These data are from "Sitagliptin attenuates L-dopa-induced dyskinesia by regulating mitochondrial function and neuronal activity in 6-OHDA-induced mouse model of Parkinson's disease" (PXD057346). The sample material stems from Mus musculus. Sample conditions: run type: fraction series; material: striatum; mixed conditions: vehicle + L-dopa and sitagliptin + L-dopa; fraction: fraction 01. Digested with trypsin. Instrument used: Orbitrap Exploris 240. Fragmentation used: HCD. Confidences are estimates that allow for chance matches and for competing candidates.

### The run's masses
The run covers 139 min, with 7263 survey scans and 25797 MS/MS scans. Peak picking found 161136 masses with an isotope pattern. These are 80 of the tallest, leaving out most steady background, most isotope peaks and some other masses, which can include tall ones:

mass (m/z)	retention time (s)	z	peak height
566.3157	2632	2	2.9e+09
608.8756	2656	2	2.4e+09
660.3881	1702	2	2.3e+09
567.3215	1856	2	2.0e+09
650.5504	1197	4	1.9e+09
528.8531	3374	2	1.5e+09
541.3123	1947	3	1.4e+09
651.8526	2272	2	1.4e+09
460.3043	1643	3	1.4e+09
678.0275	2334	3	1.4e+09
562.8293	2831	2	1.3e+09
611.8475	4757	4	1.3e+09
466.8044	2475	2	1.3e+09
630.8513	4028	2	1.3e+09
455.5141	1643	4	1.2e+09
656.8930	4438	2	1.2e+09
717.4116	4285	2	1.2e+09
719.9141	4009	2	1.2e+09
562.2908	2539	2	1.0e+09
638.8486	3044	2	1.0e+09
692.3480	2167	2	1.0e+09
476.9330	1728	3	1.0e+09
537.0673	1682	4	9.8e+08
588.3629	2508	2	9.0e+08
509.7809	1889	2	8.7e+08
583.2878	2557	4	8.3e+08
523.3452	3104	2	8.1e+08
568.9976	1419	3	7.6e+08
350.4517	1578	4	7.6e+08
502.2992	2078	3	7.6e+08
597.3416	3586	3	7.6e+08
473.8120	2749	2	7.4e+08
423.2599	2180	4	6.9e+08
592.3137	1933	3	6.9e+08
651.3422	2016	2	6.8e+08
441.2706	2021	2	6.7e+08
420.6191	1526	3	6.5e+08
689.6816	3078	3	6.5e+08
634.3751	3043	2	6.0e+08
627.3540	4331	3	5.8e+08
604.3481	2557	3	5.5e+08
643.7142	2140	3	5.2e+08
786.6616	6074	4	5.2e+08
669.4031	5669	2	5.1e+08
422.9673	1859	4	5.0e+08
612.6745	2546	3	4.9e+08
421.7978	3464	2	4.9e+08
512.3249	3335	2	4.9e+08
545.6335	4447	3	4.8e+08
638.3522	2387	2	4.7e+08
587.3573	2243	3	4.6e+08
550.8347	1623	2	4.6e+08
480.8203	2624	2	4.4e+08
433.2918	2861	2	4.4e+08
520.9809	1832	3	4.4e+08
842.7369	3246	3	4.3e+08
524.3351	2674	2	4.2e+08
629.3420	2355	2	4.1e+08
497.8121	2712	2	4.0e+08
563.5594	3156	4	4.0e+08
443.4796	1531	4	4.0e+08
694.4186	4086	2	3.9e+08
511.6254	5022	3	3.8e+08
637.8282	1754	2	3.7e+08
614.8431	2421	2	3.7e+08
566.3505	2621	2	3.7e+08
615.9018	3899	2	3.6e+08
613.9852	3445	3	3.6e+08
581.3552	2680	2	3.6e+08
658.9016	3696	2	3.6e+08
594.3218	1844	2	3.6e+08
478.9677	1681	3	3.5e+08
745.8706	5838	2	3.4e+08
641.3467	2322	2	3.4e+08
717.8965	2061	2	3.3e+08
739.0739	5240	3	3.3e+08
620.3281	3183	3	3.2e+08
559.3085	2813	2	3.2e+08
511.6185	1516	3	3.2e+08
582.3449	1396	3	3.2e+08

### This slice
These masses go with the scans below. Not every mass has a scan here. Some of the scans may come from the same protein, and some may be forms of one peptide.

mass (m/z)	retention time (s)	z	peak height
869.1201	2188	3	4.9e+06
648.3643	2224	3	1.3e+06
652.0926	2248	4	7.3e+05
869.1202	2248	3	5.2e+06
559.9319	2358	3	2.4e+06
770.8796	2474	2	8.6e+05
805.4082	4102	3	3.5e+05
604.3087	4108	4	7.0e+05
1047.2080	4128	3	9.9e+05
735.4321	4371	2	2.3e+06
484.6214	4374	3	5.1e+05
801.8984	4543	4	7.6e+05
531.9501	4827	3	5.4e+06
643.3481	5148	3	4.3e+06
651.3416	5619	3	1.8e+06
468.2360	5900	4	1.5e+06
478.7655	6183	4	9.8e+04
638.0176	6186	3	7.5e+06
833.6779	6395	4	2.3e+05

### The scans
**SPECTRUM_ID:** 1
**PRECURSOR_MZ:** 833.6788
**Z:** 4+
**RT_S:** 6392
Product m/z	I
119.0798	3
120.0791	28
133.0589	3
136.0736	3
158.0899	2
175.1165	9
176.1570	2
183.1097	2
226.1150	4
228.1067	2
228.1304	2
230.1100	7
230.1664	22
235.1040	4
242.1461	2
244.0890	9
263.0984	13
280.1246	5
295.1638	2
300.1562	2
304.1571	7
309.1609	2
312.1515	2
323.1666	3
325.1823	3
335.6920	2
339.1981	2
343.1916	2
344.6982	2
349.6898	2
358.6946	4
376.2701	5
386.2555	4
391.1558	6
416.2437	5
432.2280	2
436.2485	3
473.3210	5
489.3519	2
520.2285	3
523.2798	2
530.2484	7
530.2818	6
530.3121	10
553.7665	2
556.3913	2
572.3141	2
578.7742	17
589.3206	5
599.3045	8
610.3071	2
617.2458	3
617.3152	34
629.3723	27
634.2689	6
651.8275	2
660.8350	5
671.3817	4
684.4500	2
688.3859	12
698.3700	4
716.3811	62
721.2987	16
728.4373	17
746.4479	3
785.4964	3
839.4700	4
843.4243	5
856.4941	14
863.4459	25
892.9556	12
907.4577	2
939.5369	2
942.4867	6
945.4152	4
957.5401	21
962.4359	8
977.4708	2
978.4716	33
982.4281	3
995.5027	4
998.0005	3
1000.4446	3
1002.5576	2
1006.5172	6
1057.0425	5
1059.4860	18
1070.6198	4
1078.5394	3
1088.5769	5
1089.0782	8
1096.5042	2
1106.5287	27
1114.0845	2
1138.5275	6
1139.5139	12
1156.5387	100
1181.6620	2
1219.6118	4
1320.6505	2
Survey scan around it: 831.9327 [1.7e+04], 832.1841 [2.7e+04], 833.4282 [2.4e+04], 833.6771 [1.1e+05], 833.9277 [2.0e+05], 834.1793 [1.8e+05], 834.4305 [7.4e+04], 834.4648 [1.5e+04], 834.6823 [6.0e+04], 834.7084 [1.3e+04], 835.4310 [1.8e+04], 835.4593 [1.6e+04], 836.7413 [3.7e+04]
Interpretation: (+229.16)-WNSVFDQLTQVVK(+229.16)GDPPQLSNSEER
Reliability: very high, 99%
Protein: Dual specificity mitogen-activated protein kinase kinase 4 (Map2k4, P47809)
Peak assignments: 120.08 = immonium F | 158.09 = y1-NH3 | 175.12 = y1 | 226.12 = int(PQ) | 228.13 = int(QV) | 230.11 = int(TQ) | 230.17 = intact tag | 235.10 = int(FD-CO) | 242.15 = int(QL) | 244.09 = int(DQ) | 263.10 = int(FD) | 304.16 = y2 | 323.17 = int(PPQ) | 325.18 = int(QLT-H2O) | 339.20 = int(PQL) | 343.19 = int(QLT) | 391.16 = int(FDQ) | 416.24 = b1 | 436.25 = int(PPQL) | 520.23 = y4 | 523.28 = int(PPQLS) | 530.25 = y9(2+) | 530.28 = b2 | 556.39 = int(VVK(+229.16)) | 578.77 = y10(2+) | 589.32 = a3 | 599.30 = b3-H2O | 617.25 = y5-NH3 | 617.32 = b3 | 629.37 = int(VK(+229.16)GD) | 634.27 = y5 | 684.45 = int(QVVK(+229.16)) | 688.39 = a4 | 698.37 = b4-H2O | 716.38 = b4 | 721.30 = y6 | 843.42 = y13(2+) | 863.45 = b5 | 892.96 = y14(2+) | 942.49 = y15(2+) | 945.42 = y8-NH3 | 962.44 = y8 | 978.47 = b6 | 998.00 = y16-NH3(2+) | 1002.56 = b13(2+) | 1006.52 = y16(2+) | 1057.04 = y17(2+) | 1059.49 = y9 | 1078.54 = a7 | 1088.58 = b15(2+) | 1089.08 = b15(2+) M+1 | 1106.53 = b7 | 1138.53 = y10-H2O | 1139.51 = y10-NH3 | 1156.54 = y10 | 1219.61 = b8 | 1320.65 = b9

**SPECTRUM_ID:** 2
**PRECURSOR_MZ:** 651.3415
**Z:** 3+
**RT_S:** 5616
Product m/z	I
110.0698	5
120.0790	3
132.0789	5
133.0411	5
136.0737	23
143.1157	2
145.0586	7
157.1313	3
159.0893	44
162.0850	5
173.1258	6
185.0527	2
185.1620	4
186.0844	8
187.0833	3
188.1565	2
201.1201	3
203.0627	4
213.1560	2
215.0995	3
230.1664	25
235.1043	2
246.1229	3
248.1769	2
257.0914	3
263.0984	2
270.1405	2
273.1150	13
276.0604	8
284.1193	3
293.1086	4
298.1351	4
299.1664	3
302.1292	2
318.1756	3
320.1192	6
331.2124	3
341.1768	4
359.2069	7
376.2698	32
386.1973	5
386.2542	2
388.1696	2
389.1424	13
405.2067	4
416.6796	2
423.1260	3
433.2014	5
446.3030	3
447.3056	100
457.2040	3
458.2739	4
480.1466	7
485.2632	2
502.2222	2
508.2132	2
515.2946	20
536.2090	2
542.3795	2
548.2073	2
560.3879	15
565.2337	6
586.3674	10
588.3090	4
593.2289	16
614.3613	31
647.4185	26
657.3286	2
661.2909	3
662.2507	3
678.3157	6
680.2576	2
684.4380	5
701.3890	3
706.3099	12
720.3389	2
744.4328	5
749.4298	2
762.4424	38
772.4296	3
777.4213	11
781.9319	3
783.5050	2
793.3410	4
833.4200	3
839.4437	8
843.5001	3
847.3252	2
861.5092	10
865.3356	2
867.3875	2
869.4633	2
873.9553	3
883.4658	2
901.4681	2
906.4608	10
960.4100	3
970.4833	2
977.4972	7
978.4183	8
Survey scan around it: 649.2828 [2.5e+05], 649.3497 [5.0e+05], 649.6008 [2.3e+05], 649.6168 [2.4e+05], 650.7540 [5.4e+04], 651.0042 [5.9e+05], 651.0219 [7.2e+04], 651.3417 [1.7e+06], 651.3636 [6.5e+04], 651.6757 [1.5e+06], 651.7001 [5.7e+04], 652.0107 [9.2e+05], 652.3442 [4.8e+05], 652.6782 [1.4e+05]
Interpretation: LC(+57.02)DFGISGQLVDSIAK(+229.16)
Reliability: very high, 99%
Protein: Dual specificity mitogen-activated protein kinase kinase 4 (Map2k4, P47809)
Peak assignments: 120.08 = immonium F | 133.04 = immonium C(cam) | 230.17 = intact tag | 246.12 = a2 | 273.12 = int(SGQ) | 284.12 = int(VDS-H2O) | 299.17 = int(GQL) | 302.13 = int(VDS) | 318.18 = int(FGI) | 320.12 = int(DFG) | 376.27 = y1 | 386.20 = int(ISGQ) | 389.14 = b3 | 405.21 = int(FGIS) | 423.13 = int(C(+57.02)DF) | 433.20 = int(DFGI) | 447.31 = y2 | 480.15 = int(C(+57.02)DFG) | 508.21 = a4 | 536.21 = b4 | 542.38 = y3-H2O | 560.39 = y3 | 565.23 = a5 | 593.23 = b5 | 647.42 = y4 | 678.32 = a6 | 706.31 = b6 | 744.43 = y5-H2O | 762.44 = y5 | 793.34 = b7 | 843.50 = y6-H2O | 861.51 = y6 | 960.41 = b9-H2O | 978.42 = b9

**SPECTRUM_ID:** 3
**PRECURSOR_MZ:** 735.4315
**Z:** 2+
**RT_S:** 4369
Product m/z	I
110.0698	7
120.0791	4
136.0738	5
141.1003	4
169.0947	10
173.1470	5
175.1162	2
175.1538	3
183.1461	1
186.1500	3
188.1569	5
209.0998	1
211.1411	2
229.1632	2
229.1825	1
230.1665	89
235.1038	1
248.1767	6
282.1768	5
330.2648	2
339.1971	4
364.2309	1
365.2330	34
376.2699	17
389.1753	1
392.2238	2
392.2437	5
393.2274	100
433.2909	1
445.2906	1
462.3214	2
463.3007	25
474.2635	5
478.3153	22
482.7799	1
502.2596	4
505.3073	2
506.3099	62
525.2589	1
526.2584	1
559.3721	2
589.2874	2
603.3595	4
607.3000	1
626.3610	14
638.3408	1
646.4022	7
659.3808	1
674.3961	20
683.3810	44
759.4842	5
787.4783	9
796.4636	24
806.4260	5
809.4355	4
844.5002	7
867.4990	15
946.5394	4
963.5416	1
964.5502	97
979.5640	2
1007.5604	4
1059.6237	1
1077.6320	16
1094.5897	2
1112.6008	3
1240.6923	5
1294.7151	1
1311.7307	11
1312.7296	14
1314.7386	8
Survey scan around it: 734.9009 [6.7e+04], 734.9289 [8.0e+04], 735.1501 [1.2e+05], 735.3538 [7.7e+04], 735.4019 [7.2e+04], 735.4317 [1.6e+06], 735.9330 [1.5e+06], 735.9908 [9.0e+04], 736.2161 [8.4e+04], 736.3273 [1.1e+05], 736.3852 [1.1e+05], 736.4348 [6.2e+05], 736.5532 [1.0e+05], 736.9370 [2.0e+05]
Interpretation: (+229.16)-YLPALGYSK(+229.16)
Reliability: very high, 99%
Protein: Tyrosine--tRNA ligase, cytoplasmic (Yars1, Q91WQ3)
Peak assignments: 136.07 = immonium Y | 141.10 = int(PA-CO) | 169.09 = int(PA) | 183.15 = int(LP-CO) | 211.14 = int(LP) | 230.17 = intact tag | 282.18 = int(LPA) | 339.20 = int(PALG) | 365.23 = a1 | 376.27 = y1 | 393.23 = b1 | 445.29 = y2-H2O | 463.30 = y2 | 474.26 = y7-NH3(2+) | 478.32 = a2 | 482.78 = y7(2+) | 502.26 = int(PALGY) | 506.31 = b2 | 589.29 = int(PALGYS) | 603.36 = b3 | 626.36 = y3 | 646.40 = a4 | 674.40 = b4 | 683.38 = y4 | 759.48 = a5 | 787.48 = b5 | 796.46 = y5 | 844.50 = b6 | 867.50 = y6 | 946.54 = y7-H2O | 964.55 = y7 | 979.56 = a7 | 1007.56 = b7 | 1059.62 = y8-H2O | 1077.63 = y8 | 1094.59 = b8

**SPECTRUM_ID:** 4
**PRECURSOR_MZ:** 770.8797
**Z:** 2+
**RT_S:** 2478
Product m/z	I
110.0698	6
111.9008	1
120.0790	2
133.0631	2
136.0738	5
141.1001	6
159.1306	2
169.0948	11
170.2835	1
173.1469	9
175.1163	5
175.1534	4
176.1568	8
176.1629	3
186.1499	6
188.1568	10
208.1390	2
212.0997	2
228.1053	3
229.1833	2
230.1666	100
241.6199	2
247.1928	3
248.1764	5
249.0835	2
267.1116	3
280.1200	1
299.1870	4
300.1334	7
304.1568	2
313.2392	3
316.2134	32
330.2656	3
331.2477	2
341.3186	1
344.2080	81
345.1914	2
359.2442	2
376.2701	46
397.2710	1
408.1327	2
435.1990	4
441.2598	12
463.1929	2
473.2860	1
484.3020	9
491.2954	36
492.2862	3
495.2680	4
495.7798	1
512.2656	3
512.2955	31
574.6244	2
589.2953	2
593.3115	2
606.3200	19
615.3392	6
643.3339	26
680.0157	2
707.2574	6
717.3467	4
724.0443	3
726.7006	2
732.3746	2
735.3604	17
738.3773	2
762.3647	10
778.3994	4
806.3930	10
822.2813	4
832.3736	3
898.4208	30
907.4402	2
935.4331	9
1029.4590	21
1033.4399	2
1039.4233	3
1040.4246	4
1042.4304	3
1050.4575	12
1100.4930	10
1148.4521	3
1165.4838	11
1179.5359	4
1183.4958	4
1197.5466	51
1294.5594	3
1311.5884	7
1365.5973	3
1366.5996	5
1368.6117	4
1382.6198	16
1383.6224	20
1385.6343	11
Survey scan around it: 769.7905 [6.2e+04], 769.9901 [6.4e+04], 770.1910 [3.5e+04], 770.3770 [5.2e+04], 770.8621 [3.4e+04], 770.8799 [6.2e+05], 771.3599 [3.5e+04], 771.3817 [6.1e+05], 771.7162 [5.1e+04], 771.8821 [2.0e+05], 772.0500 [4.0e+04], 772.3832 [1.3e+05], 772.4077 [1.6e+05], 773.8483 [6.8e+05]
Interpretation: (+229.16)-NPAMYEN(+0.98)DK(+229.16)
Reliability: very high, 99%
Protein: Cytochrome b-c1 complex subunit 8 (Uqcrq, Q9CQ69)
Peak assignments: 136.07 = immonium Y | 141.10 = int(PA-CO) | 169.09 = int(PA) | 230.17 = intact tag | 300.13 = int(PAM) | 316.21 = a1 | 344.21 = b1 | 359.24 = y1-NH3 | 376.27 = y1 | 408.13 = int(YEN(+0.98)) | 441.26 = b2 | 463.19 = int(PAMY) | 473.29 = y2-H2O | 484.30 = a3 | 491.30 = y2 | 495.27 = b3-NH3 | 512.30 = b3 | 589.30 = y3-NH3 | 606.32 = y3 | 615.34 = a4 | 643.33 = b4 | 707.26 = int(PAMYEN(+0.98)) | 717.35 = y4-H2O | 735.36 = y4 | 762.36 = precursor-NH3(2+) | 778.40 = a5 | 806.39 = b5 | 898.42 = y5 | 907.44 = a6 | 935.43 = b6 | 1029.46 = y6 | 1033.44 = b7-NH3 | 1050.46 = b7 | 1100.49 = y7 | 1148.45 = b8-NH3 | 1165.48 = b8 | 1179.54 = y8-H2O | 1197.55 = y8

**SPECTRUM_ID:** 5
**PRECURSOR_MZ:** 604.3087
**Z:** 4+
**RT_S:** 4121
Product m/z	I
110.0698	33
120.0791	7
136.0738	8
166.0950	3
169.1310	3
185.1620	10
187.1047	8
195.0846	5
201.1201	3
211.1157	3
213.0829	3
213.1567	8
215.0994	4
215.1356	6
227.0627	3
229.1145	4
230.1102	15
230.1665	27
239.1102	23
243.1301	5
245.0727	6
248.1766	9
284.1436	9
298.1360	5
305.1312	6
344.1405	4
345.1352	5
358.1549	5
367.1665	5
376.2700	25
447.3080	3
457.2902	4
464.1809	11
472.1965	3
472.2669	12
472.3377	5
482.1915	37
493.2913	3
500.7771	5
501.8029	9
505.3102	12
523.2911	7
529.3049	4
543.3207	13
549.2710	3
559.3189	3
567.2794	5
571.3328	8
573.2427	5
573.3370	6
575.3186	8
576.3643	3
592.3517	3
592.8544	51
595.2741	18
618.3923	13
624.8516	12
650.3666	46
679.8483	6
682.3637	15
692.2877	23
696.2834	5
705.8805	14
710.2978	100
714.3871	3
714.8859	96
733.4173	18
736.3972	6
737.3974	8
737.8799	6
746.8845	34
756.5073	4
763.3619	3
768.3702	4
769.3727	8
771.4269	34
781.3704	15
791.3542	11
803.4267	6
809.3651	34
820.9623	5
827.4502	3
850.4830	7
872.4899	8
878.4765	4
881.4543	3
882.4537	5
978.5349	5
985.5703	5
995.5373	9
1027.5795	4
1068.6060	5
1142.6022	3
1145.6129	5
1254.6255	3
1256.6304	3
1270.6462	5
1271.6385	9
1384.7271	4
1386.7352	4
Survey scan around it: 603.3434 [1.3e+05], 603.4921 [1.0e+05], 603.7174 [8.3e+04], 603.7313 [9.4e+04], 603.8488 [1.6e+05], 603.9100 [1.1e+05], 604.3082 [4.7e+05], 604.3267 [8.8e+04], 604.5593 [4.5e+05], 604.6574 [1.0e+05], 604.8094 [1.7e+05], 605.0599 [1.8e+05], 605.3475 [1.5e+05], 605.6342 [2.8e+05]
Interpretation: HTQDIDVIEDVM(+15.99)LRDLEK(+229.16)
Reliability: very high, 99%
Protein: Endonuclease domain-containing 1 protein (Endod1, Q8C522)
Peak assignments: 110.07 = immonium H | 185.16 = int(VI-CO) | 187.10 = int(DV-CO) | 201.12 = int(DI-CO) | 211.12 = a2 | 213.16 = int(VI) | 215.10 = int(DV) | 215.14 = int(IE-CO) | 227.06 = int(ED-H2O) | 229.11 = int(DI) | 230.11 = int(TQ) | 230.17 = intact tag | 239.11 = b2 | 243.13 = int(IE) | 245.07 = int(ED) | 344.14 = int(DID) | 345.14 = int(TQD) | 358.15 = int(IED) | 367.17 = b3 | 376.27 = y1 | 464.18 = b4-H2O | 472.20 = int(QDID) | 482.19 = b4 | 493.29 = y6-NH3(2+) | 501.80 = y6(2+) | 505.31 = y2 | 543.32 = y7-CH4SO(2+) | 567.28 = a5 | 575.32 = y7(2+) | 592.85 = y8-CH4SO(2+) | 595.27 = b5 | 618.39 = y3 | 624.85 = y8(2+) | 650.37 = y9-CH4SO(2+) | 682.36 = y9(2+) | 692.29 = b6-H2O | 710.30 = b6 | 714.89 = y10-CH4SO(2+) | 733.42 = y4 | 737.88 = y10-H2O(2+) | 746.88 = y10(2+) | 771.43 = y11-CH4SO(2+) | 781.37 = a7 | 791.35 = b7-H2O | 803.43 = y11(2+) | 809.37 = b7 | 872.49 = y5-NH3 | 985.57 = y6-NH3

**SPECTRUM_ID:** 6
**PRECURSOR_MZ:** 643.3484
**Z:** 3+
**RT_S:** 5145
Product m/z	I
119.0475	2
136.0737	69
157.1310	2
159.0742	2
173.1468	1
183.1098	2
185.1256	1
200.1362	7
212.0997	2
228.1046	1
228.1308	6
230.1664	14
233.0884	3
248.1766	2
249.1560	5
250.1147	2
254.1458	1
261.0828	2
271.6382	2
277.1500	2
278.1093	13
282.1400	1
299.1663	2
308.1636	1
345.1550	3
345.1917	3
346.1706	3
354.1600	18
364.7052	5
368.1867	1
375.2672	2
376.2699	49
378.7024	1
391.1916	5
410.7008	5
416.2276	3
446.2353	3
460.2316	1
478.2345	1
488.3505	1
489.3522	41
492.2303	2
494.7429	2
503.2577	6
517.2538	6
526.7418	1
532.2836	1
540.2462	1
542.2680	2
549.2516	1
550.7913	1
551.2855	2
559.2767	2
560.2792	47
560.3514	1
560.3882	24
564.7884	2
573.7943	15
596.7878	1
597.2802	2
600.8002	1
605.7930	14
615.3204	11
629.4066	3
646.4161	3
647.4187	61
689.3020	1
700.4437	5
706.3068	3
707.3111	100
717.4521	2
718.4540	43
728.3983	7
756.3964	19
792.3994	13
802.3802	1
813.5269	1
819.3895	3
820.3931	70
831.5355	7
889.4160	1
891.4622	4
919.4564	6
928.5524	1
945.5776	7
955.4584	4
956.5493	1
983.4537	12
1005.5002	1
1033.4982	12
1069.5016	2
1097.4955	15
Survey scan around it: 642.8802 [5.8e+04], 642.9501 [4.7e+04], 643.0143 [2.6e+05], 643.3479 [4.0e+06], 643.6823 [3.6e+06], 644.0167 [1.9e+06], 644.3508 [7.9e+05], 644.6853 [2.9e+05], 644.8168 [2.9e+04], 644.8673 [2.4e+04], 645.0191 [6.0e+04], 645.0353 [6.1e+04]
Interpretation: (+229.16)-DASGM(+15.99)LYNLASAIK(+229.16)
Reliability: very high, 99%
Protein: Serine/threonine-protein kinase DCLK1 (Dclk1, Q9JLM8)
Peak assignments: 136.07 = immonium Y | 157.13 = int(LA-CO) | 159.07 = int(AS) | 185.13 = int(LA) | 200.14 = int(NL-CO) | 228.13 = int(NL) | 230.17 = intact tag | 249.16 = int(LY-CO) | 250.11 = int(YN-CO) | 277.15 = int(LY) | 278.11 = int(YN) | 299.17 = int(NLA) | 345.19 = b1 | 376.27 = y1 | 391.19 = int(LYN) | 416.23 = b2 | 489.35 = y2 | 503.26 = b3 | 532.28 = a4 | 542.27 = b4-H2O | 560.28 = b4 | 560.39 = y3 | 629.41 = y4-H2O | 647.42 = y4 | 689.30 = b5-H2O | 700.44 = y5-H2O | 707.31 = b5 | 718.45 = y5 | 756.40 = b6-CH4SO | 792.40 = a6 | 802.38 = b6-H2O | 813.53 = y6-H2O | 820.39 = b6 | 831.54 = y6 | 919.46 = b7-CH4SO | 928.55 = y7-NH3 | 945.58 = y7 | 955.46 = a7 | 983.45 = b7 | 1033.50 = b8-CH4SO | 1069.50 = a8 | 1097.50 = b8

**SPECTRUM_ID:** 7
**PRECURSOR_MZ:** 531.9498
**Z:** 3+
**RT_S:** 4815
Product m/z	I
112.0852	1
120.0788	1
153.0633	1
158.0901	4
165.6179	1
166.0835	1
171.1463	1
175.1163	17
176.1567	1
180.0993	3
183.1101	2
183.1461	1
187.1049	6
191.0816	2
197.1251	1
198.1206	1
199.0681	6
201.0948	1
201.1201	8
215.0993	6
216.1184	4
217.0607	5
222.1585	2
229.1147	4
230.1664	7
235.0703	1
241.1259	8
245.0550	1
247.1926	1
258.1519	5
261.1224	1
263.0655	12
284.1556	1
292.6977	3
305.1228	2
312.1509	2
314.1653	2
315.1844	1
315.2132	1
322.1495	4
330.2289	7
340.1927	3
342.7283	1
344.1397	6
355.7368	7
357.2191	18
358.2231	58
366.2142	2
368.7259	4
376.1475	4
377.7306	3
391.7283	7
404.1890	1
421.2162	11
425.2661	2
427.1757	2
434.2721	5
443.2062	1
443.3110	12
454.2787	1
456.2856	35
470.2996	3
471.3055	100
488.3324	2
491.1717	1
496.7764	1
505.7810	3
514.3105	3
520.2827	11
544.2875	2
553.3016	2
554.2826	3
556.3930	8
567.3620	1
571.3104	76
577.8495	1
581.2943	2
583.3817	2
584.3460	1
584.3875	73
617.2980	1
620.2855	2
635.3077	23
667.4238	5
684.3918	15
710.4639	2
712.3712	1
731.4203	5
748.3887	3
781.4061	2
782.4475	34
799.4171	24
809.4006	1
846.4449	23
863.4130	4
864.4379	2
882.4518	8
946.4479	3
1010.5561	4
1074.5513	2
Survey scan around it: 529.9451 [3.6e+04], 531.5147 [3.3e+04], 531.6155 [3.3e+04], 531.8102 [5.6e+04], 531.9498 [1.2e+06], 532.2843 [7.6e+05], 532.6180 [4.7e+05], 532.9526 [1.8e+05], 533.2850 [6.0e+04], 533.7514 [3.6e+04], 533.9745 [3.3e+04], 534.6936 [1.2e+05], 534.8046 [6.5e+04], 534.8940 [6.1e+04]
Interpretation: (+229.16)-QLLM(+15.99)DLDVVM(+15.99)R
Reliability: very high, 99%
Protein: Dual specificity mitogen-activated protein kinase kinase 4 (Map2k4, P47809)
Peak assignments: 112.09 = immonium R-NH3 | 153.06 = y2-NH3(2+) | 158.09 = y1-NH3 | 175.12 = y1 | 187.10 = int(DV-CO) | 201.12 = int(DL-CO) | 215.10 = int(DV) | 229.11 = int(DL) | 230.17 = intact tag | 235.07 = int(M(+15.99)D-CO) | 258.15 = y2-CH4SO | 261.12 = int(LM(+15.99)) | 263.07 = int(M(+15.99)D) | 305.12 = y2-NH3 | 314.17 = int(DVV) | 322.15 = y2 | 330.23 = a1 | 344.14 = int(DLD) | 357.22 = y3-CH4SO | 358.22 = b1 | 376.15 = int(LM(+15.99)D) | 404.19 = y3-NH3 | 421.22 = y3 | 443.21 = int(DLDV) | 443.31 = a2 | 454.28 = b2-NH3 | 456.29 = y4-CH4SO | 471.31 = b2 | 491.17 = int(M(+15.99)DLD) | 520.28 = y4 | 556.39 = a3 | 567.36 = b3-NH3 | 571.31 = y5-CH4SO | 584.39 = b3 | 617.30 = y5-H2O | 635.31 = y5 | 667.42 = b4-CH4SO | 684.39 = y6-CH4SO | 731.42 = b4 | 748.39 = y6 | 782.45 = b5-CH4SO | 799.42 = y7-CH4SO | 846.44 = b5 | 863.41 = y7 | 946.45 = y8-CH4SO | 1010.56 = b7-CH4SO | 1074.55 = b7

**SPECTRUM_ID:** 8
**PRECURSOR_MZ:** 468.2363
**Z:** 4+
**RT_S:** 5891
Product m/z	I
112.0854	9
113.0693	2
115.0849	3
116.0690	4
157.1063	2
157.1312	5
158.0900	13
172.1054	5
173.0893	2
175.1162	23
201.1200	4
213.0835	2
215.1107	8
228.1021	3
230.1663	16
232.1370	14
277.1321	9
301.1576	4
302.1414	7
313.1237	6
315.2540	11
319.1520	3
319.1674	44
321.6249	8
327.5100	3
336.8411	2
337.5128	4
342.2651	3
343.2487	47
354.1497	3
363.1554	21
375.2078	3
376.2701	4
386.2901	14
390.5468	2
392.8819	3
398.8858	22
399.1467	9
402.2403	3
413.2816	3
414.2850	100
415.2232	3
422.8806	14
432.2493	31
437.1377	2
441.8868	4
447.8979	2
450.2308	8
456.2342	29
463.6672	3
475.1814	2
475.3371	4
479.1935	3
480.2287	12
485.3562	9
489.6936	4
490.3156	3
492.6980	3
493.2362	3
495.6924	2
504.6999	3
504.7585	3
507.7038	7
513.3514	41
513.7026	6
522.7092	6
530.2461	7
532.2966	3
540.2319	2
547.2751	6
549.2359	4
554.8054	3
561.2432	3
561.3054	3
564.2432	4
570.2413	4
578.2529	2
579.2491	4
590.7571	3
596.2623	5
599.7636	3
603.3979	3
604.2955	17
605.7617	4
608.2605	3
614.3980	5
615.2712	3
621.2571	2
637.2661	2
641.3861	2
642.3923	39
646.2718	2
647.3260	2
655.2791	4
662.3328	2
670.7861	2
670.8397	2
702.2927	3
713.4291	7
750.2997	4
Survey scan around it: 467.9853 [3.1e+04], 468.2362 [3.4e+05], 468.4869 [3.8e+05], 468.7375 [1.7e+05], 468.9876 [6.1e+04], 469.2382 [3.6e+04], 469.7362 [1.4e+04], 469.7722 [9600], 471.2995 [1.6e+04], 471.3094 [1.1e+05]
Interpretation: unidentified

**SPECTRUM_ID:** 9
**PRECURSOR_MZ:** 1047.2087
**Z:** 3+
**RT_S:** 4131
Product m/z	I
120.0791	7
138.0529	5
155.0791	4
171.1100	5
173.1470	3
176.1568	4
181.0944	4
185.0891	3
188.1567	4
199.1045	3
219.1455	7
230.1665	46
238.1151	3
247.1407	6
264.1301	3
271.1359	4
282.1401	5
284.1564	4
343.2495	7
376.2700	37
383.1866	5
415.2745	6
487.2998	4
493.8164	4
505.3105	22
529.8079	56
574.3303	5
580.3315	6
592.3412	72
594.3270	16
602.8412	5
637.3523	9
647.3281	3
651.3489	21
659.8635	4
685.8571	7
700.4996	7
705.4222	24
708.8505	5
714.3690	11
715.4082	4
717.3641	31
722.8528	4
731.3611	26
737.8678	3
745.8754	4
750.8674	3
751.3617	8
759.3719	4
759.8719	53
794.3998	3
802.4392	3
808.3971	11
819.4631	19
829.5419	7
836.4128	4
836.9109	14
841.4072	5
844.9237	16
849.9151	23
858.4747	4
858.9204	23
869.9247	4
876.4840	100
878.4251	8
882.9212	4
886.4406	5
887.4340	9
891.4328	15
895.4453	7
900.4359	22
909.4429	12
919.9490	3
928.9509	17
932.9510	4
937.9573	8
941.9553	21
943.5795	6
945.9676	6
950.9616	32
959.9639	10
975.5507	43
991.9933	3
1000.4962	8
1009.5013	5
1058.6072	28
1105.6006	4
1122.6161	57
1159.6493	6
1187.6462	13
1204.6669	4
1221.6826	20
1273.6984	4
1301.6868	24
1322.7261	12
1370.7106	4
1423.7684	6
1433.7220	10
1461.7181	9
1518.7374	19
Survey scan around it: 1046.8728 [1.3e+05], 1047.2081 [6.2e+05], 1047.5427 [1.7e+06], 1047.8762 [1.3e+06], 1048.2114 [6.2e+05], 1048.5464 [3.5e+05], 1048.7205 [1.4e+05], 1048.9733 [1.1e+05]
Interpretation: (+229.16)-LK(+229.16)ENDENC(+57.02)GPTTTVFVGNISEK(+229.16)
Reliability: very high, 99%
Protein: RNA-binding protein 25 (Rbm25, B2RY56)
Peak assignments: 120.08 = immonium F | 155.08 = int(GP) | 171.11 = int(PT-CO) | 181.09 = int(PT-H2O) | 199.10 = int(PT) | 219.15 = int(VF-CO) | 230.17 = intact tag | 247.14 = int(VF) | 271.14 = int(VGN) | 343.25 = b1 | 376.27 = y1 | 415.27 = b3(2+) | 487.30 = y2-H2O | 505.31 = y2 | 529.81 = b5(2+) | 574.33 = y3-H2O | 592.34 = y3 | 594.33 = b6(2+) | 647.33 = int(PTTTVF) | 651.35 = b7(2+) | 700.50 = b2 | 705.42 = y4 | 722.85 = b8-NH3(2+) | 731.36 = b8(2+) | 750.87 = b9-H2O(2+) | 751.36 = b9-NH3(2+) | 759.87 = b9(2+) | 802.44 = y5-NH3 | 808.40 = b10(2+) | 819.46 = y5 | 829.54 = b3 | 849.92 = b11-H2O(2+) | 858.47 = y6-H2O | 858.92 = b11(2+) | 876.48 = y6 | 900.44 = b12-H2O(2+) | 909.44 = b12(2+) | 943.58 = b4 | 950.96 = b13-H2O(2+) | 959.96 = b13(2+) | 975.55 = y7 | 1000.50 = b14-H2O(2+) | 1009.50 = b14(2+) | 1058.61 = b5 | 1105.60 = y8-NH3 | 1122.62 = y8 | 1159.65 = a6 | 1187.65 = b6 | 1204.67 = y9-NH3 | 1221.68 = y9 | 1273.70 = a7 | 1301.69 = b7 | 1322.73 = y10 | 1423.77 = y11 | 1433.72 = a8 | 1461.72 = b8 | 1518.74 = b9

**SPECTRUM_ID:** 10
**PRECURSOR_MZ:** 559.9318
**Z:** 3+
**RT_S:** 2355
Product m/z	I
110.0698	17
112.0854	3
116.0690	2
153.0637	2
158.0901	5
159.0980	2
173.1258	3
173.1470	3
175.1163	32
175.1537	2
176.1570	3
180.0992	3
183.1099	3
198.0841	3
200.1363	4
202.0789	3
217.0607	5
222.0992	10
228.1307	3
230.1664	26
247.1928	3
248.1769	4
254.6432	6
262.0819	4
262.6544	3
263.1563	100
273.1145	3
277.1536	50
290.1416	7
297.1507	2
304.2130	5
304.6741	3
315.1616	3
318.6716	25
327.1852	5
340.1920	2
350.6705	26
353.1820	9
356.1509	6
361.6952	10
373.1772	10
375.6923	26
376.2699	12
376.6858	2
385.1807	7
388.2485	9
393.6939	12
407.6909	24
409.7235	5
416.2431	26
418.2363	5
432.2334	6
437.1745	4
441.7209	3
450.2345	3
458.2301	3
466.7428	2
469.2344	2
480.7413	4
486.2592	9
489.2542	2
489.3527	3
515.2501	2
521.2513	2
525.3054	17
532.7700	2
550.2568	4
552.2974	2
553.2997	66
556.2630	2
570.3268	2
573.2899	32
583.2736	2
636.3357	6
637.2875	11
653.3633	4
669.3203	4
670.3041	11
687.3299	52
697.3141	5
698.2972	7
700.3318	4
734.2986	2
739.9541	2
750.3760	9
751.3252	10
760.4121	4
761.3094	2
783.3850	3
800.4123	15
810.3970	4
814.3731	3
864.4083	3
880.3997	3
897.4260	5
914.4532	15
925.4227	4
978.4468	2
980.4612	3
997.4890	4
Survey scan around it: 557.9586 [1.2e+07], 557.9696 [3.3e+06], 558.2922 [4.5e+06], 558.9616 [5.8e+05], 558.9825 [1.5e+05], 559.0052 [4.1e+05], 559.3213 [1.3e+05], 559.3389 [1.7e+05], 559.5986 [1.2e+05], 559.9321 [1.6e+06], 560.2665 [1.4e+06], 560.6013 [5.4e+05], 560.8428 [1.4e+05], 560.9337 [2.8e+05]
Interpretation: (+229.16)-WHM(+15.99)NLNSLM(+15.99)DR
Reliability: very high, 99%
Protein: Endonuclease domain-containing 1 protein (Endod1, Q8C522)
Peak assignments: 110.07 = immonium H | 112.09 = immonium R-NH3 | 158.09 = y1-NH3 | 175.12 = y1 | 230.17 = intact tag | 273.11 = y2-NH3 | 277.15 = b2(2+) | 290.14 = y2 | 297.15 = int(LNS-H2O) | 315.16 = int(LNS) | 350.67 = b3(2+) | 373.18 = y3-CH4SO | 388.25 = a1 | 407.69 = b4(2+) | 416.24 = b1 | 437.17 = y3 | 486.26 = y4-CH4SO | 521.25 = b6(2+) | 525.31 = a2 | 550.26 = y4 | 553.30 = b2 | 573.29 = y5-CH4SO | 636.34 = b3-CH4SO | 637.29 = y5 | 687.33 = y6-CH4SO | 700.33 = b3 | 734.30 = y6-NH3 | 750.38 = b4-CH4SO | 751.33 = y6 | 800.41 = y7-CH4SO | 814.37 = b4 | 864.41 = y7 | 914.45 = y8-CH4SO | 978.45 = y8

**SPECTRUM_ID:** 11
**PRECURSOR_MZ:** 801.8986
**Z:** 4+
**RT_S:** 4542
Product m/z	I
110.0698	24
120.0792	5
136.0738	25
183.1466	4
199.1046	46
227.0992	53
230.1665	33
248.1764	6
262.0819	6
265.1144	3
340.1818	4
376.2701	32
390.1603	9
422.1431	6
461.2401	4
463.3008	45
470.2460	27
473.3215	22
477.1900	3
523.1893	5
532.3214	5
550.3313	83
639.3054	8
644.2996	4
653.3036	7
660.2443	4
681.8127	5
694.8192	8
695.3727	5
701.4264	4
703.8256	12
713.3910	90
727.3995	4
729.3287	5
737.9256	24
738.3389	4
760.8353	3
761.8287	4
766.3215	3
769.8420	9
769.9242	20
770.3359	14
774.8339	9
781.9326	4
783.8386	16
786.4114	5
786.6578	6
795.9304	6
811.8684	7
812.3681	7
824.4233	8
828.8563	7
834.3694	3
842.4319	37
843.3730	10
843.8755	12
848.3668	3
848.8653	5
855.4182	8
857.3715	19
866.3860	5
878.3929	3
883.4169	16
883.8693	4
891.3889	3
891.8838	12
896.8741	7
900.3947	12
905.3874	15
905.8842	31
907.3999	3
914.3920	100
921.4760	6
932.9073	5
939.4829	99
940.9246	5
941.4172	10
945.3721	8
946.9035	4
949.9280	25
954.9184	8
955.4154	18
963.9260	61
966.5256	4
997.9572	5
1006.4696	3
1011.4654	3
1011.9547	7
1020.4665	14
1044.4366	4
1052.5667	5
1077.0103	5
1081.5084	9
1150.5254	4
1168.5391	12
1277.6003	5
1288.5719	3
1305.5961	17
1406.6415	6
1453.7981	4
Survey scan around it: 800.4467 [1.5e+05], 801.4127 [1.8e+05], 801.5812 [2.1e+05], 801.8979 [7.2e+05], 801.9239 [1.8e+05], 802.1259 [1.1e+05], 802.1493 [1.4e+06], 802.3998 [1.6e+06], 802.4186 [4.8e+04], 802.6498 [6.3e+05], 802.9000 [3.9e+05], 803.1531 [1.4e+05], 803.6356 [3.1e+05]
Interpretation: NGPDTERLPTSHTC(+57.02)FNVLLLPEYSSK(+229.16)
Reliability: very high, 99%
Protein: Ubiquitin-protein ligase E3A (Ube3a, O08759)
Peak assignments: 110.07 = immonium H | 120.08 = immonium F | 136.07 = immonium Y | 199.10 = int(PT) | 227.10 = int(PE) | 230.17 = intact tag | 262.08 = int(TC(+57.02)) | 340.18 = int(LPE) | 376.27 = y1 | 390.16 = int(PEY) | 422.14 = int(C(+57.02)FN) | 461.24 = y6-H2O(2+) | 463.30 = y2 | 470.25 = y6(2+) | 477.19 = int(PEYS) | 523.19 = int(TC(+57.02)FN) | 532.32 = y3-H2O | 550.33 = y3 | 644.30 = b12-H2O(2+) | 653.30 = b12(2+) | 694.82 = b13-H2O(2+) | 703.83 = b13(2+) | 713.39 = y4 | 770.34 = b7 | 774.83 = b14-H2O(2+) | 783.84 = b14(2+) | 824.42 = y5-H2O | 842.43 = y5 | 848.37 = b15-H2O(2+) | 848.87 = b15-NH3(2+) | 855.42 = a8 | 857.37 = b15(2+) | 866.39 = b8-NH3 | 883.42 = b8 | 905.39 = b16-H2O(2+) | 905.88 = b16-NH3(2+) | 914.39 = b16(2+) | 921.48 = y6-H2O | 939.48 = y6 | 954.92 = b17-H2O(2+) | 955.42 = b17-NH3(2+) | 963.93 = b17(2+) | 1011.47 = b18-H2O(2+) | 1011.95 = b18-NH3(2+) | 1020.47 = b18(2+) | 1052.57 = y7 | 1077.01 = b19(2+) | 1081.51 = b10 | 1150.53 = b11-H2O | 1168.54 = b11 | 1277.60 = a12 | 1288.57 = b12-NH3 | 1305.60 = b12 | 1406.64 = b13

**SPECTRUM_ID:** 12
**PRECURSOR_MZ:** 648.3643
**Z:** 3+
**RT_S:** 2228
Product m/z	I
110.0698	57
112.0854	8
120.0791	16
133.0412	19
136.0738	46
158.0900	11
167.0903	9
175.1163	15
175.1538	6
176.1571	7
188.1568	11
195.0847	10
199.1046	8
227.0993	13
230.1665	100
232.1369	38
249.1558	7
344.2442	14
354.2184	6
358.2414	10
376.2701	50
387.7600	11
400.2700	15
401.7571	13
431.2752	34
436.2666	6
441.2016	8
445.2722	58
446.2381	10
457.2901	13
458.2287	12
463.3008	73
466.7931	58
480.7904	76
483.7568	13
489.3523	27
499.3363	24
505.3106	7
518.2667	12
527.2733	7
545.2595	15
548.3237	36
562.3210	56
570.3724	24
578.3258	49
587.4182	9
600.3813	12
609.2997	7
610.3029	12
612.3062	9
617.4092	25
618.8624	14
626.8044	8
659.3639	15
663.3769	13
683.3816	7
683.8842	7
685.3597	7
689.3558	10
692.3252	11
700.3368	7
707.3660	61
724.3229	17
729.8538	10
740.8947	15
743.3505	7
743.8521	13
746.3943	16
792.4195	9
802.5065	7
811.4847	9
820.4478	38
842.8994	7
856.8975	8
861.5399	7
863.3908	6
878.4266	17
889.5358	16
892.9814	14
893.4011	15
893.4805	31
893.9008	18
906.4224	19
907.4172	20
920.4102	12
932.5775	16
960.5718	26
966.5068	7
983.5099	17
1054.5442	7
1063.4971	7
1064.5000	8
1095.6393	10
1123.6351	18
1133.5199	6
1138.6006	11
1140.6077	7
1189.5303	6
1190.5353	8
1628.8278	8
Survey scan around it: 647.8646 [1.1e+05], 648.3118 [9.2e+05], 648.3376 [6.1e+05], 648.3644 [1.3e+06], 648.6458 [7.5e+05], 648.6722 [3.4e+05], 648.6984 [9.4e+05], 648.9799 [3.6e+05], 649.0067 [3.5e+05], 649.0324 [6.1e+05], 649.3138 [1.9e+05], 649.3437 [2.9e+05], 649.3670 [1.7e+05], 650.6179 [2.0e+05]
Interpretation: (+229.16)-K(+229.16)GASSAYLEN(+0.98)SK(+229.16)
Reliability: very high, 99%
Protein: Ubiquitin-protein ligase E3A (Ube3a, O08759)
Peak assignments: 136.07 = immonium Y | 230.17 = intact tag | 358.24 = b3(2+) | 376.27 = y1 | 401.76 = b4(2+) | 436.27 = b5-H2O(2+) | 445.27 = b5(2+) | 463.30 = y2 | 480.79 = b6(2+) | 562.32 = b7(2+) | 578.33 = y3 | 587.42 = b1 | 618.86 = b8(2+) | 683.38 = b9(2+) | 683.88 = b9(2+) M+1 | 689.36 = y4-H2O | 707.37 = y4 | 740.89 = b10(2+) | 802.51 = b4 | 820.45 = y5 | 861.54 = a5 | 889.54 = b5 | 932.58 = a6 | 960.57 = b6 | 983.51 = y6 | 1054.54 = y7 | 1095.64 = a7 | 1123.64 = b7

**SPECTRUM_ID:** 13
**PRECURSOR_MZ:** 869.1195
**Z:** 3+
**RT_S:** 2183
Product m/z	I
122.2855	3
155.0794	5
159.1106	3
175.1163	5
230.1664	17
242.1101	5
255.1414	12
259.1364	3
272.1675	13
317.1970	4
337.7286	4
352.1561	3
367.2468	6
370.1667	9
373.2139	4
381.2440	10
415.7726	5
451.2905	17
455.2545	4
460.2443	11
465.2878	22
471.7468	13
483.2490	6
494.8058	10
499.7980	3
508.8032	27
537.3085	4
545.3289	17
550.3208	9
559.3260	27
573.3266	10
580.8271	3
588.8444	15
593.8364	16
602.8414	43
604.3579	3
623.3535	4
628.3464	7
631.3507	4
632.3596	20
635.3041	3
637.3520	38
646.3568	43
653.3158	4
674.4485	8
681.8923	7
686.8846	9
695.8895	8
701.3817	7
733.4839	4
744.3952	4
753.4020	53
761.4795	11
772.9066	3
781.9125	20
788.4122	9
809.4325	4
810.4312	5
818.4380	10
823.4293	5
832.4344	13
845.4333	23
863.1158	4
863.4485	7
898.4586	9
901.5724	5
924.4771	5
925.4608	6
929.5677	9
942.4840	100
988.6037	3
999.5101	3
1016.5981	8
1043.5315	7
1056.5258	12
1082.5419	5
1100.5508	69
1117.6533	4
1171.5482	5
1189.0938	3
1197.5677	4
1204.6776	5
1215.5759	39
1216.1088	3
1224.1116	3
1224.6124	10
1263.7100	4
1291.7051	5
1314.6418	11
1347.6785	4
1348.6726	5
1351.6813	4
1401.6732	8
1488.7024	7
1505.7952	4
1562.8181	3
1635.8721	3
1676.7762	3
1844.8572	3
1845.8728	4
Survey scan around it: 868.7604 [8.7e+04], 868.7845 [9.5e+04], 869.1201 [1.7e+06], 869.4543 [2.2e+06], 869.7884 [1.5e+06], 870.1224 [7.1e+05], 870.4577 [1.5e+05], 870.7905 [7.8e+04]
Interpretation: (+229.16)-SK(+229.16)SPASTSSVN(+0.98)GTPGSQLSTPR
Reliability: very high, 99%
Protein: Serine/threonine-protein kinase DCLK1 (Dclk1, Q9JLM8)
Peak assignments: 155.08 = int(PG) | 175.12 = y1 | 230.17 = intact tag | 242.11 = int(PGS) | 255.14 = y2-NH3 | 272.17 = y2 | 317.20 = b1 | 337.73 = b2(2+) | 370.17 = int(PGSQ) | 373.21 = y3 | 381.24 = b3(2+) | 460.24 = y4 | 465.29 = b5(2+) | 471.75 = y9(2+) | 483.25 = int(PGSQL) | 499.80 = b6-H2O(2+) | 508.80 = b6(2+) | 550.32 = b7-H2O(2+) | 559.33 = b7(2+) | 573.33 = y5 | 593.84 = b8-H2O(2+) | 602.84 = b8(2+) | 637.35 = b9-H2O(2+) | 646.36 = b9(2+) | 674.45 = b2 | 686.88 = b10-H2O(2+) | 695.89 = b10(2+) | 701.38 = y6 | 733.48 = a3 | 744.40 = b11-H2O(2+) | 753.40 = b11(2+) | 761.48 = b3 | 772.91 = b12-H2O(2+) | 781.91 = b12(2+) | 788.41 = y7 | 823.43 = b13-H2O(2+) | 832.43 = b13(2+) | 845.43 = y8 | 863.12 = precursor-H2O(3+) | 863.45 = precursor-NH3(3+) | 901.57 = a5 | 924.48 = y9-H2O | 925.46 = y9-NH3 | 929.57 = b5 | 942.48 = y9 | 988.60 = a6 | 1016.60 = b6 | 1043.53 = y10 | 1082.54 = y11-H2O | 1100.55 = y11 | 1117.65 = b7 | 1197.57 = y12-H2O | 1204.68 = b8 | 1215.58 = y12 | 1263.71 = a9 | 1291.71 = b9 | 1314.64 = y13 | 1401.67 = y14 | 1488.70 = y15 | 1505.80 = b11 | 1562.82 = b12 | 1676.78 = y17 | 1844.86 = y19 | 1845.87 = y19 M+1

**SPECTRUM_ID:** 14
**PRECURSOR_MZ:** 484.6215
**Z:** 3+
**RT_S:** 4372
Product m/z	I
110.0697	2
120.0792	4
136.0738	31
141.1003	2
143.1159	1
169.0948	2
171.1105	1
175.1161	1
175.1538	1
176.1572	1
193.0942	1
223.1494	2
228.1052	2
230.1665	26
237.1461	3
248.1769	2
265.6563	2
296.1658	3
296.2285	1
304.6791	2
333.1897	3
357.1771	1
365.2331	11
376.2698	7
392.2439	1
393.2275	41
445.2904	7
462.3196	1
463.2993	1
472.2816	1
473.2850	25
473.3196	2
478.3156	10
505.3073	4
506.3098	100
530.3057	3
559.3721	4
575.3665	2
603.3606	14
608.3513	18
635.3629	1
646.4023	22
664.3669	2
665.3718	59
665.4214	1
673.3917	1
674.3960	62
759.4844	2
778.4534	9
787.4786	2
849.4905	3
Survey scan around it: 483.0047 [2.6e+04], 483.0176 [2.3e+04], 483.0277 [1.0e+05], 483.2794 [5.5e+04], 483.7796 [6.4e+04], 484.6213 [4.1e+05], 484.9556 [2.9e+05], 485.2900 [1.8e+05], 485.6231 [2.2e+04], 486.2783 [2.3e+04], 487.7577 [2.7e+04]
Against scan 3, this peptide measures about 18.01 Da lighter. Shared peaks include scan 3's b1, b2, b3, b4, b5 and y1. Moved by the same mass: that scan's y2 to 445.29, y3 to 608.35, y4 to 665.37, y5 to 778.45, y6 to 849.49.
Interpretation: (+229.16)-YLPALGYS(-18.01)K(+229.16)
Reliability: high, 90%
Protein: Tyrosine--tRNA ligase, cytoplasmic (Yars1, Q91WQ3)
Peak assignments: 136.07 = immonium Y | 141.10 = int(PA-CO) | 143.12 = int(LG-CO) | 169.09 = int(PA) | 171.11 = int(LG) | 223.15 = y2(2+) | 230.17 = intact tag | 296.17 = y3-NH3(2+) | 304.68 = y3(2+) | 333.19 = y4(2+) | 365.23 = a1 | 376.27 = y1 | 393.23 = b1 | 445.29 = y2 | 478.32 = a2 | 506.31 = b2 | 575.37 = a3 | 603.36 = b3 | 608.35 = y3 | 646.40 = a4 | 665.37 = y4 | 674.40 = b4 | 759.48 = a5 | 778.45 = y5 | 787.48 = b5 | 849.49 = y6

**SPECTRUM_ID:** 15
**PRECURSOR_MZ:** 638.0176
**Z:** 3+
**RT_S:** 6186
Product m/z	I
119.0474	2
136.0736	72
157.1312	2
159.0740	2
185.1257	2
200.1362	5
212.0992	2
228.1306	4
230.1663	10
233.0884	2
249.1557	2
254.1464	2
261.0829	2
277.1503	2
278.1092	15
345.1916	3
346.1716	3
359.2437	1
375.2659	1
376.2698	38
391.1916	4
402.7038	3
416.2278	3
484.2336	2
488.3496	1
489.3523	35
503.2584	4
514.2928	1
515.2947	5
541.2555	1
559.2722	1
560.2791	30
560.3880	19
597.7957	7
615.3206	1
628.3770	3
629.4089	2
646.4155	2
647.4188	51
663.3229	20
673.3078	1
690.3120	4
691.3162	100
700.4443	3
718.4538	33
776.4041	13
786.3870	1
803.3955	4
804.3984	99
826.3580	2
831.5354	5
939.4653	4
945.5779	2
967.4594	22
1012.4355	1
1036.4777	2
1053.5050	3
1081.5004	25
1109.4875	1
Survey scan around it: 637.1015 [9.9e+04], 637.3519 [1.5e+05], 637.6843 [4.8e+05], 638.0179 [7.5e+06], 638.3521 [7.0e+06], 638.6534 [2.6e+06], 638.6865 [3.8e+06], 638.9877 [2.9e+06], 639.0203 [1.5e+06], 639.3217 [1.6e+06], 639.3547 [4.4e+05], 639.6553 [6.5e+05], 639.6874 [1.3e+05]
Against scan 6, the neutral mass is about 15.99 Da lighter. Shared peaks include that scan's b4, y1, y2, y3, y4, y5, y6 and y7. Shifted by that mass: scan 6's b5 to 691.32, b6 to 804.40, b7 to 967.46, b8 to 1081.50.
Interpretation: (+229.16)-DASGMLYNLASAIK(+229.16)
Reliability: very high, 99%
Protein: Serine/threonine-protein kinase DCLK1 (Dclk1, Q9JLM8)
Peak assignments: 136.07 = immonium Y | 157.13 = int(LA-CO) | 159.07 = int(AS) | 185.13 = int(LA) | 200.14 = int(NL-CO) | 228.13 = int(NL) | 230.17 = intact tag | 249.16 = int(LY-CO) | 277.15 = int(LY) | 278.11 = int(YN) | 345.19 = b1 | 359.24 = y1-NH3 | 376.27 = y1 | 391.19 = int(LYN) | 416.23 = b2 | 489.35 = y2 | 503.26 = b3 | 560.28 = b4 | 560.39 = y3 | 629.41 = y4-H2O | 647.42 = y4 | 663.32 = a5 | 673.31 = b5-H2O | 691.32 = b5 | 700.44 = y5-H2O | 718.45 = y5 | 776.40 = a6 | 786.39 = b6-H2O | 804.40 = b6 | 831.54 = y6 | 939.47 = a7 | 945.58 = y7 | 967.46 = b7 | 1053.51 = a8 | 1081.50 = b8

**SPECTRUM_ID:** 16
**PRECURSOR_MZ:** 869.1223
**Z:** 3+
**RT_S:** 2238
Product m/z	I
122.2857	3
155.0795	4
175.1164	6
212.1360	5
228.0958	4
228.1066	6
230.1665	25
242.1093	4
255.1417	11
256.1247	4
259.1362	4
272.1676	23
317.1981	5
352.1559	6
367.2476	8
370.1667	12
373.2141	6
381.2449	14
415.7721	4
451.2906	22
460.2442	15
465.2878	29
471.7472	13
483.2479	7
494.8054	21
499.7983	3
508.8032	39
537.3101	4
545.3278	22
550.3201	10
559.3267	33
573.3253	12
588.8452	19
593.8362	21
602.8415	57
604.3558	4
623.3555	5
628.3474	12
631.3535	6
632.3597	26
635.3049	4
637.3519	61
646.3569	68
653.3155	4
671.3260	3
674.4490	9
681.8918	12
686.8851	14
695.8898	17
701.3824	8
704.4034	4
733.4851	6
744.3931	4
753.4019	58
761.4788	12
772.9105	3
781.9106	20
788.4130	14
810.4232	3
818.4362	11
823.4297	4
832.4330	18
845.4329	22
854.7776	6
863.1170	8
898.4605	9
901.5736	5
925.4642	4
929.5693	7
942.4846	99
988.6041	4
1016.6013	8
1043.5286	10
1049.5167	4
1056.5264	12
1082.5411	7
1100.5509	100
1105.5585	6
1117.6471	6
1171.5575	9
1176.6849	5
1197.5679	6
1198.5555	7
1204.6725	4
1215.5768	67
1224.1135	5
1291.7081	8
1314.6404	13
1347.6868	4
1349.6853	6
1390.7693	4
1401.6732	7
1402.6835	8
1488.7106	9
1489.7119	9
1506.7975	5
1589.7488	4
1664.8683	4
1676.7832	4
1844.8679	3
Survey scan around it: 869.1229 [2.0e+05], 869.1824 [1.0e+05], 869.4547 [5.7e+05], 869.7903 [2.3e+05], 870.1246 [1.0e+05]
The same precursor as scan 13. Recurring here: that scan's y10, y11, y12, y13, y14, y15, y17 and y19.
Interpretation: (+229.16)-SK(+229.16)SPASTSSVN(+0.98)GTPGSQLSTPR
Reliability: very high, 99%
Protein: Serine/threonine-protein kinase DCLK1 (Dclk1, Q9JLM8)
Peak assignments: 155.08 = int(PG) | 175.12 = y1 | 230.17 = intact tag | 242.11 = int(PGS) | 255.14 = y2-NH3 | 256.12 = int(SPA) | 272.17 = y2 | 317.20 = b1 | 370.17 = int(PGSQ) | 373.21 = y3 | 381.24 = b3(2+) | 460.24 = y4 | 465.29 = b5(2+) | 471.75 = y9(2+) | 483.25 = int(PGSQL) | 499.80 = b6-H2O(2+) | 508.80 = b6(2+) | 550.32 = b7-H2O(2+) | 559.33 = b7(2+) | 573.33 = y5 | 593.84 = b8-H2O(2+) | 602.84 = b8(2+) | 637.35 = b9-H2O(2+) | 646.36 = b9(2+) | 674.45 = b2 | 686.89 = b10-H2O(2+) | 695.89 = b10(2+) | 701.38 = y6 | 733.49 = a3 | 744.39 = b11-H2O(2+) | 753.40 = b11(2+) | 761.48 = b3 | 772.91 = b12-H2O(2+) | 781.91 = b12(2+) | 788.41 = y7 | 823.43 = b13-H2O(2+) | 832.43 = b13(2+) | 845.43 = y8 | 863.12 = precursor-H2O(3+) | 901.57 = a5 | 925.46 = y9-NH3 | 929.57 = b5 | 942.48 = y9 | 988.60 = a6 | 1016.60 = b6 | 1043.53 = y10 | 1082.54 = y11-H2O | 1100.55 = y11 | 1117.65 = b7 | 1176.68 = a8 | 1197.57 = y12-H2O | 1198.56 = y12-NH3 | 1204.67 = b8 | 1215.58 = y12 | 1291.71 = b9 | 1314.64 = y13 | 1390.77 = b10 | 1401.67 = y14 | 1402.68 = y14 M+1 | 1488.71 = y15 | 1489.71 = y15 M+1 | 1589.75 = y16 | 1676.78 = y17 | 1844.87 = y19

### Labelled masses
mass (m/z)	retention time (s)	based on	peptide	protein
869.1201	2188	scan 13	(+229.16)-SK(+229.16)SPASTSSVN(+0.98)GTPGSQLSTPR	Dclk1
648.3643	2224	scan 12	(+229.16)-K(+229.16)GASSAYLEN(+0.98)SK(+229.16)	Ube3a
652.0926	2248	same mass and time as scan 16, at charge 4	(+229.16)-SK(+229.16)SPASTSSVN(+0.98)GTPGSQLSTPR	Dclk1
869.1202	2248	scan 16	(+229.16)-SK(+229.16)SPASTSSVN(+0.98)GTPGSQLSTPR	Dclk1
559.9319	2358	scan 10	(+229.16)-WHM(+15.99)NLNSLM(+15.99)DR	Endod1
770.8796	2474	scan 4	(+229.16)-NPAMYEN(+0.98)DK(+229.16)	Uqcrq
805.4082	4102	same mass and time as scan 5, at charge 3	HTQDIDVIEDVM(+15.99)LRDLEK(+229.16)	Endod1
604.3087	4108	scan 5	HTQDIDVIEDVM(+15.99)LRDLEK(+229.16)	Endod1
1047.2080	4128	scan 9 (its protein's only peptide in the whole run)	(+229.16)-LK(+229.16)ENDENC(+57.02)GPTTTVFVGNISEK(+229.16)	Rbm25 (rests on one peptide)
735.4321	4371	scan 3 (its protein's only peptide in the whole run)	(+229.16)-YLPALGYSK(+229.16)	Yars1 (rests on one peptide)
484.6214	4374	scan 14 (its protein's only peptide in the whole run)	(+229.16)-YLPALGYS(-18.01)K(+229.16)	Yars1 (rests on one peptide)
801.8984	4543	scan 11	NGPDTERLPTSHTC(+57.02)FNVLLLPEYSSK(+229.16)	Ube3a
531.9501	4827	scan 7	(+229.16)-QLLM(+15.99)DLDVVM(+15.99)R	Map2k4
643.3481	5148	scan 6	(+229.16)-DASGM(+15.99)LYNLASAIK(+229.16)	Dclk1
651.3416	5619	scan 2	LC(+57.02)DFGISGQLVDSIAK(+229.16)	Map2k4
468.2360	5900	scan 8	not assigned	-
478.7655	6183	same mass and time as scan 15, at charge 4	(+229.16)-DASGMLYNLASAIK(+229.16)	Dclk1
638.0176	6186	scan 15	(+229.16)-DASGMLYNLASAIK(+229.16)	Dclk1
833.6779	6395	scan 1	(+229.16)-WNSVFDQLTQVVK(+229.16)GDPPQLSNSEER	Map2k4

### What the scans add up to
- Scans 1, 2 and 7: 3 peptides of Dual specificity mitogen-activated protein kinase kinase 4 (Map2k4, P47809). These scans cover residues 142-152, 243-258 and 308-332 of its 397 residues.
- Scans 5 and 10: 2 peptides of Endonuclease domain-containing 1 protein (Endod1, Q8C522). These scans cover residues 174-184 and 239-256 of its 501 residues.
- Scans 6, 13, 15 and 16: 2 peptides of Serine/threonine-protein kinase DCLK1 (Dclk1, Q9JLM8). These scans cover residues 305-326 and 503-516 of its 756 residues.
- Scans 11 and 12: 2 peptides of Ubiquitin-protein ligase E3A (Ube3a, O08759). These scans cover residues 88-99 and 825-850 of its 870 residues.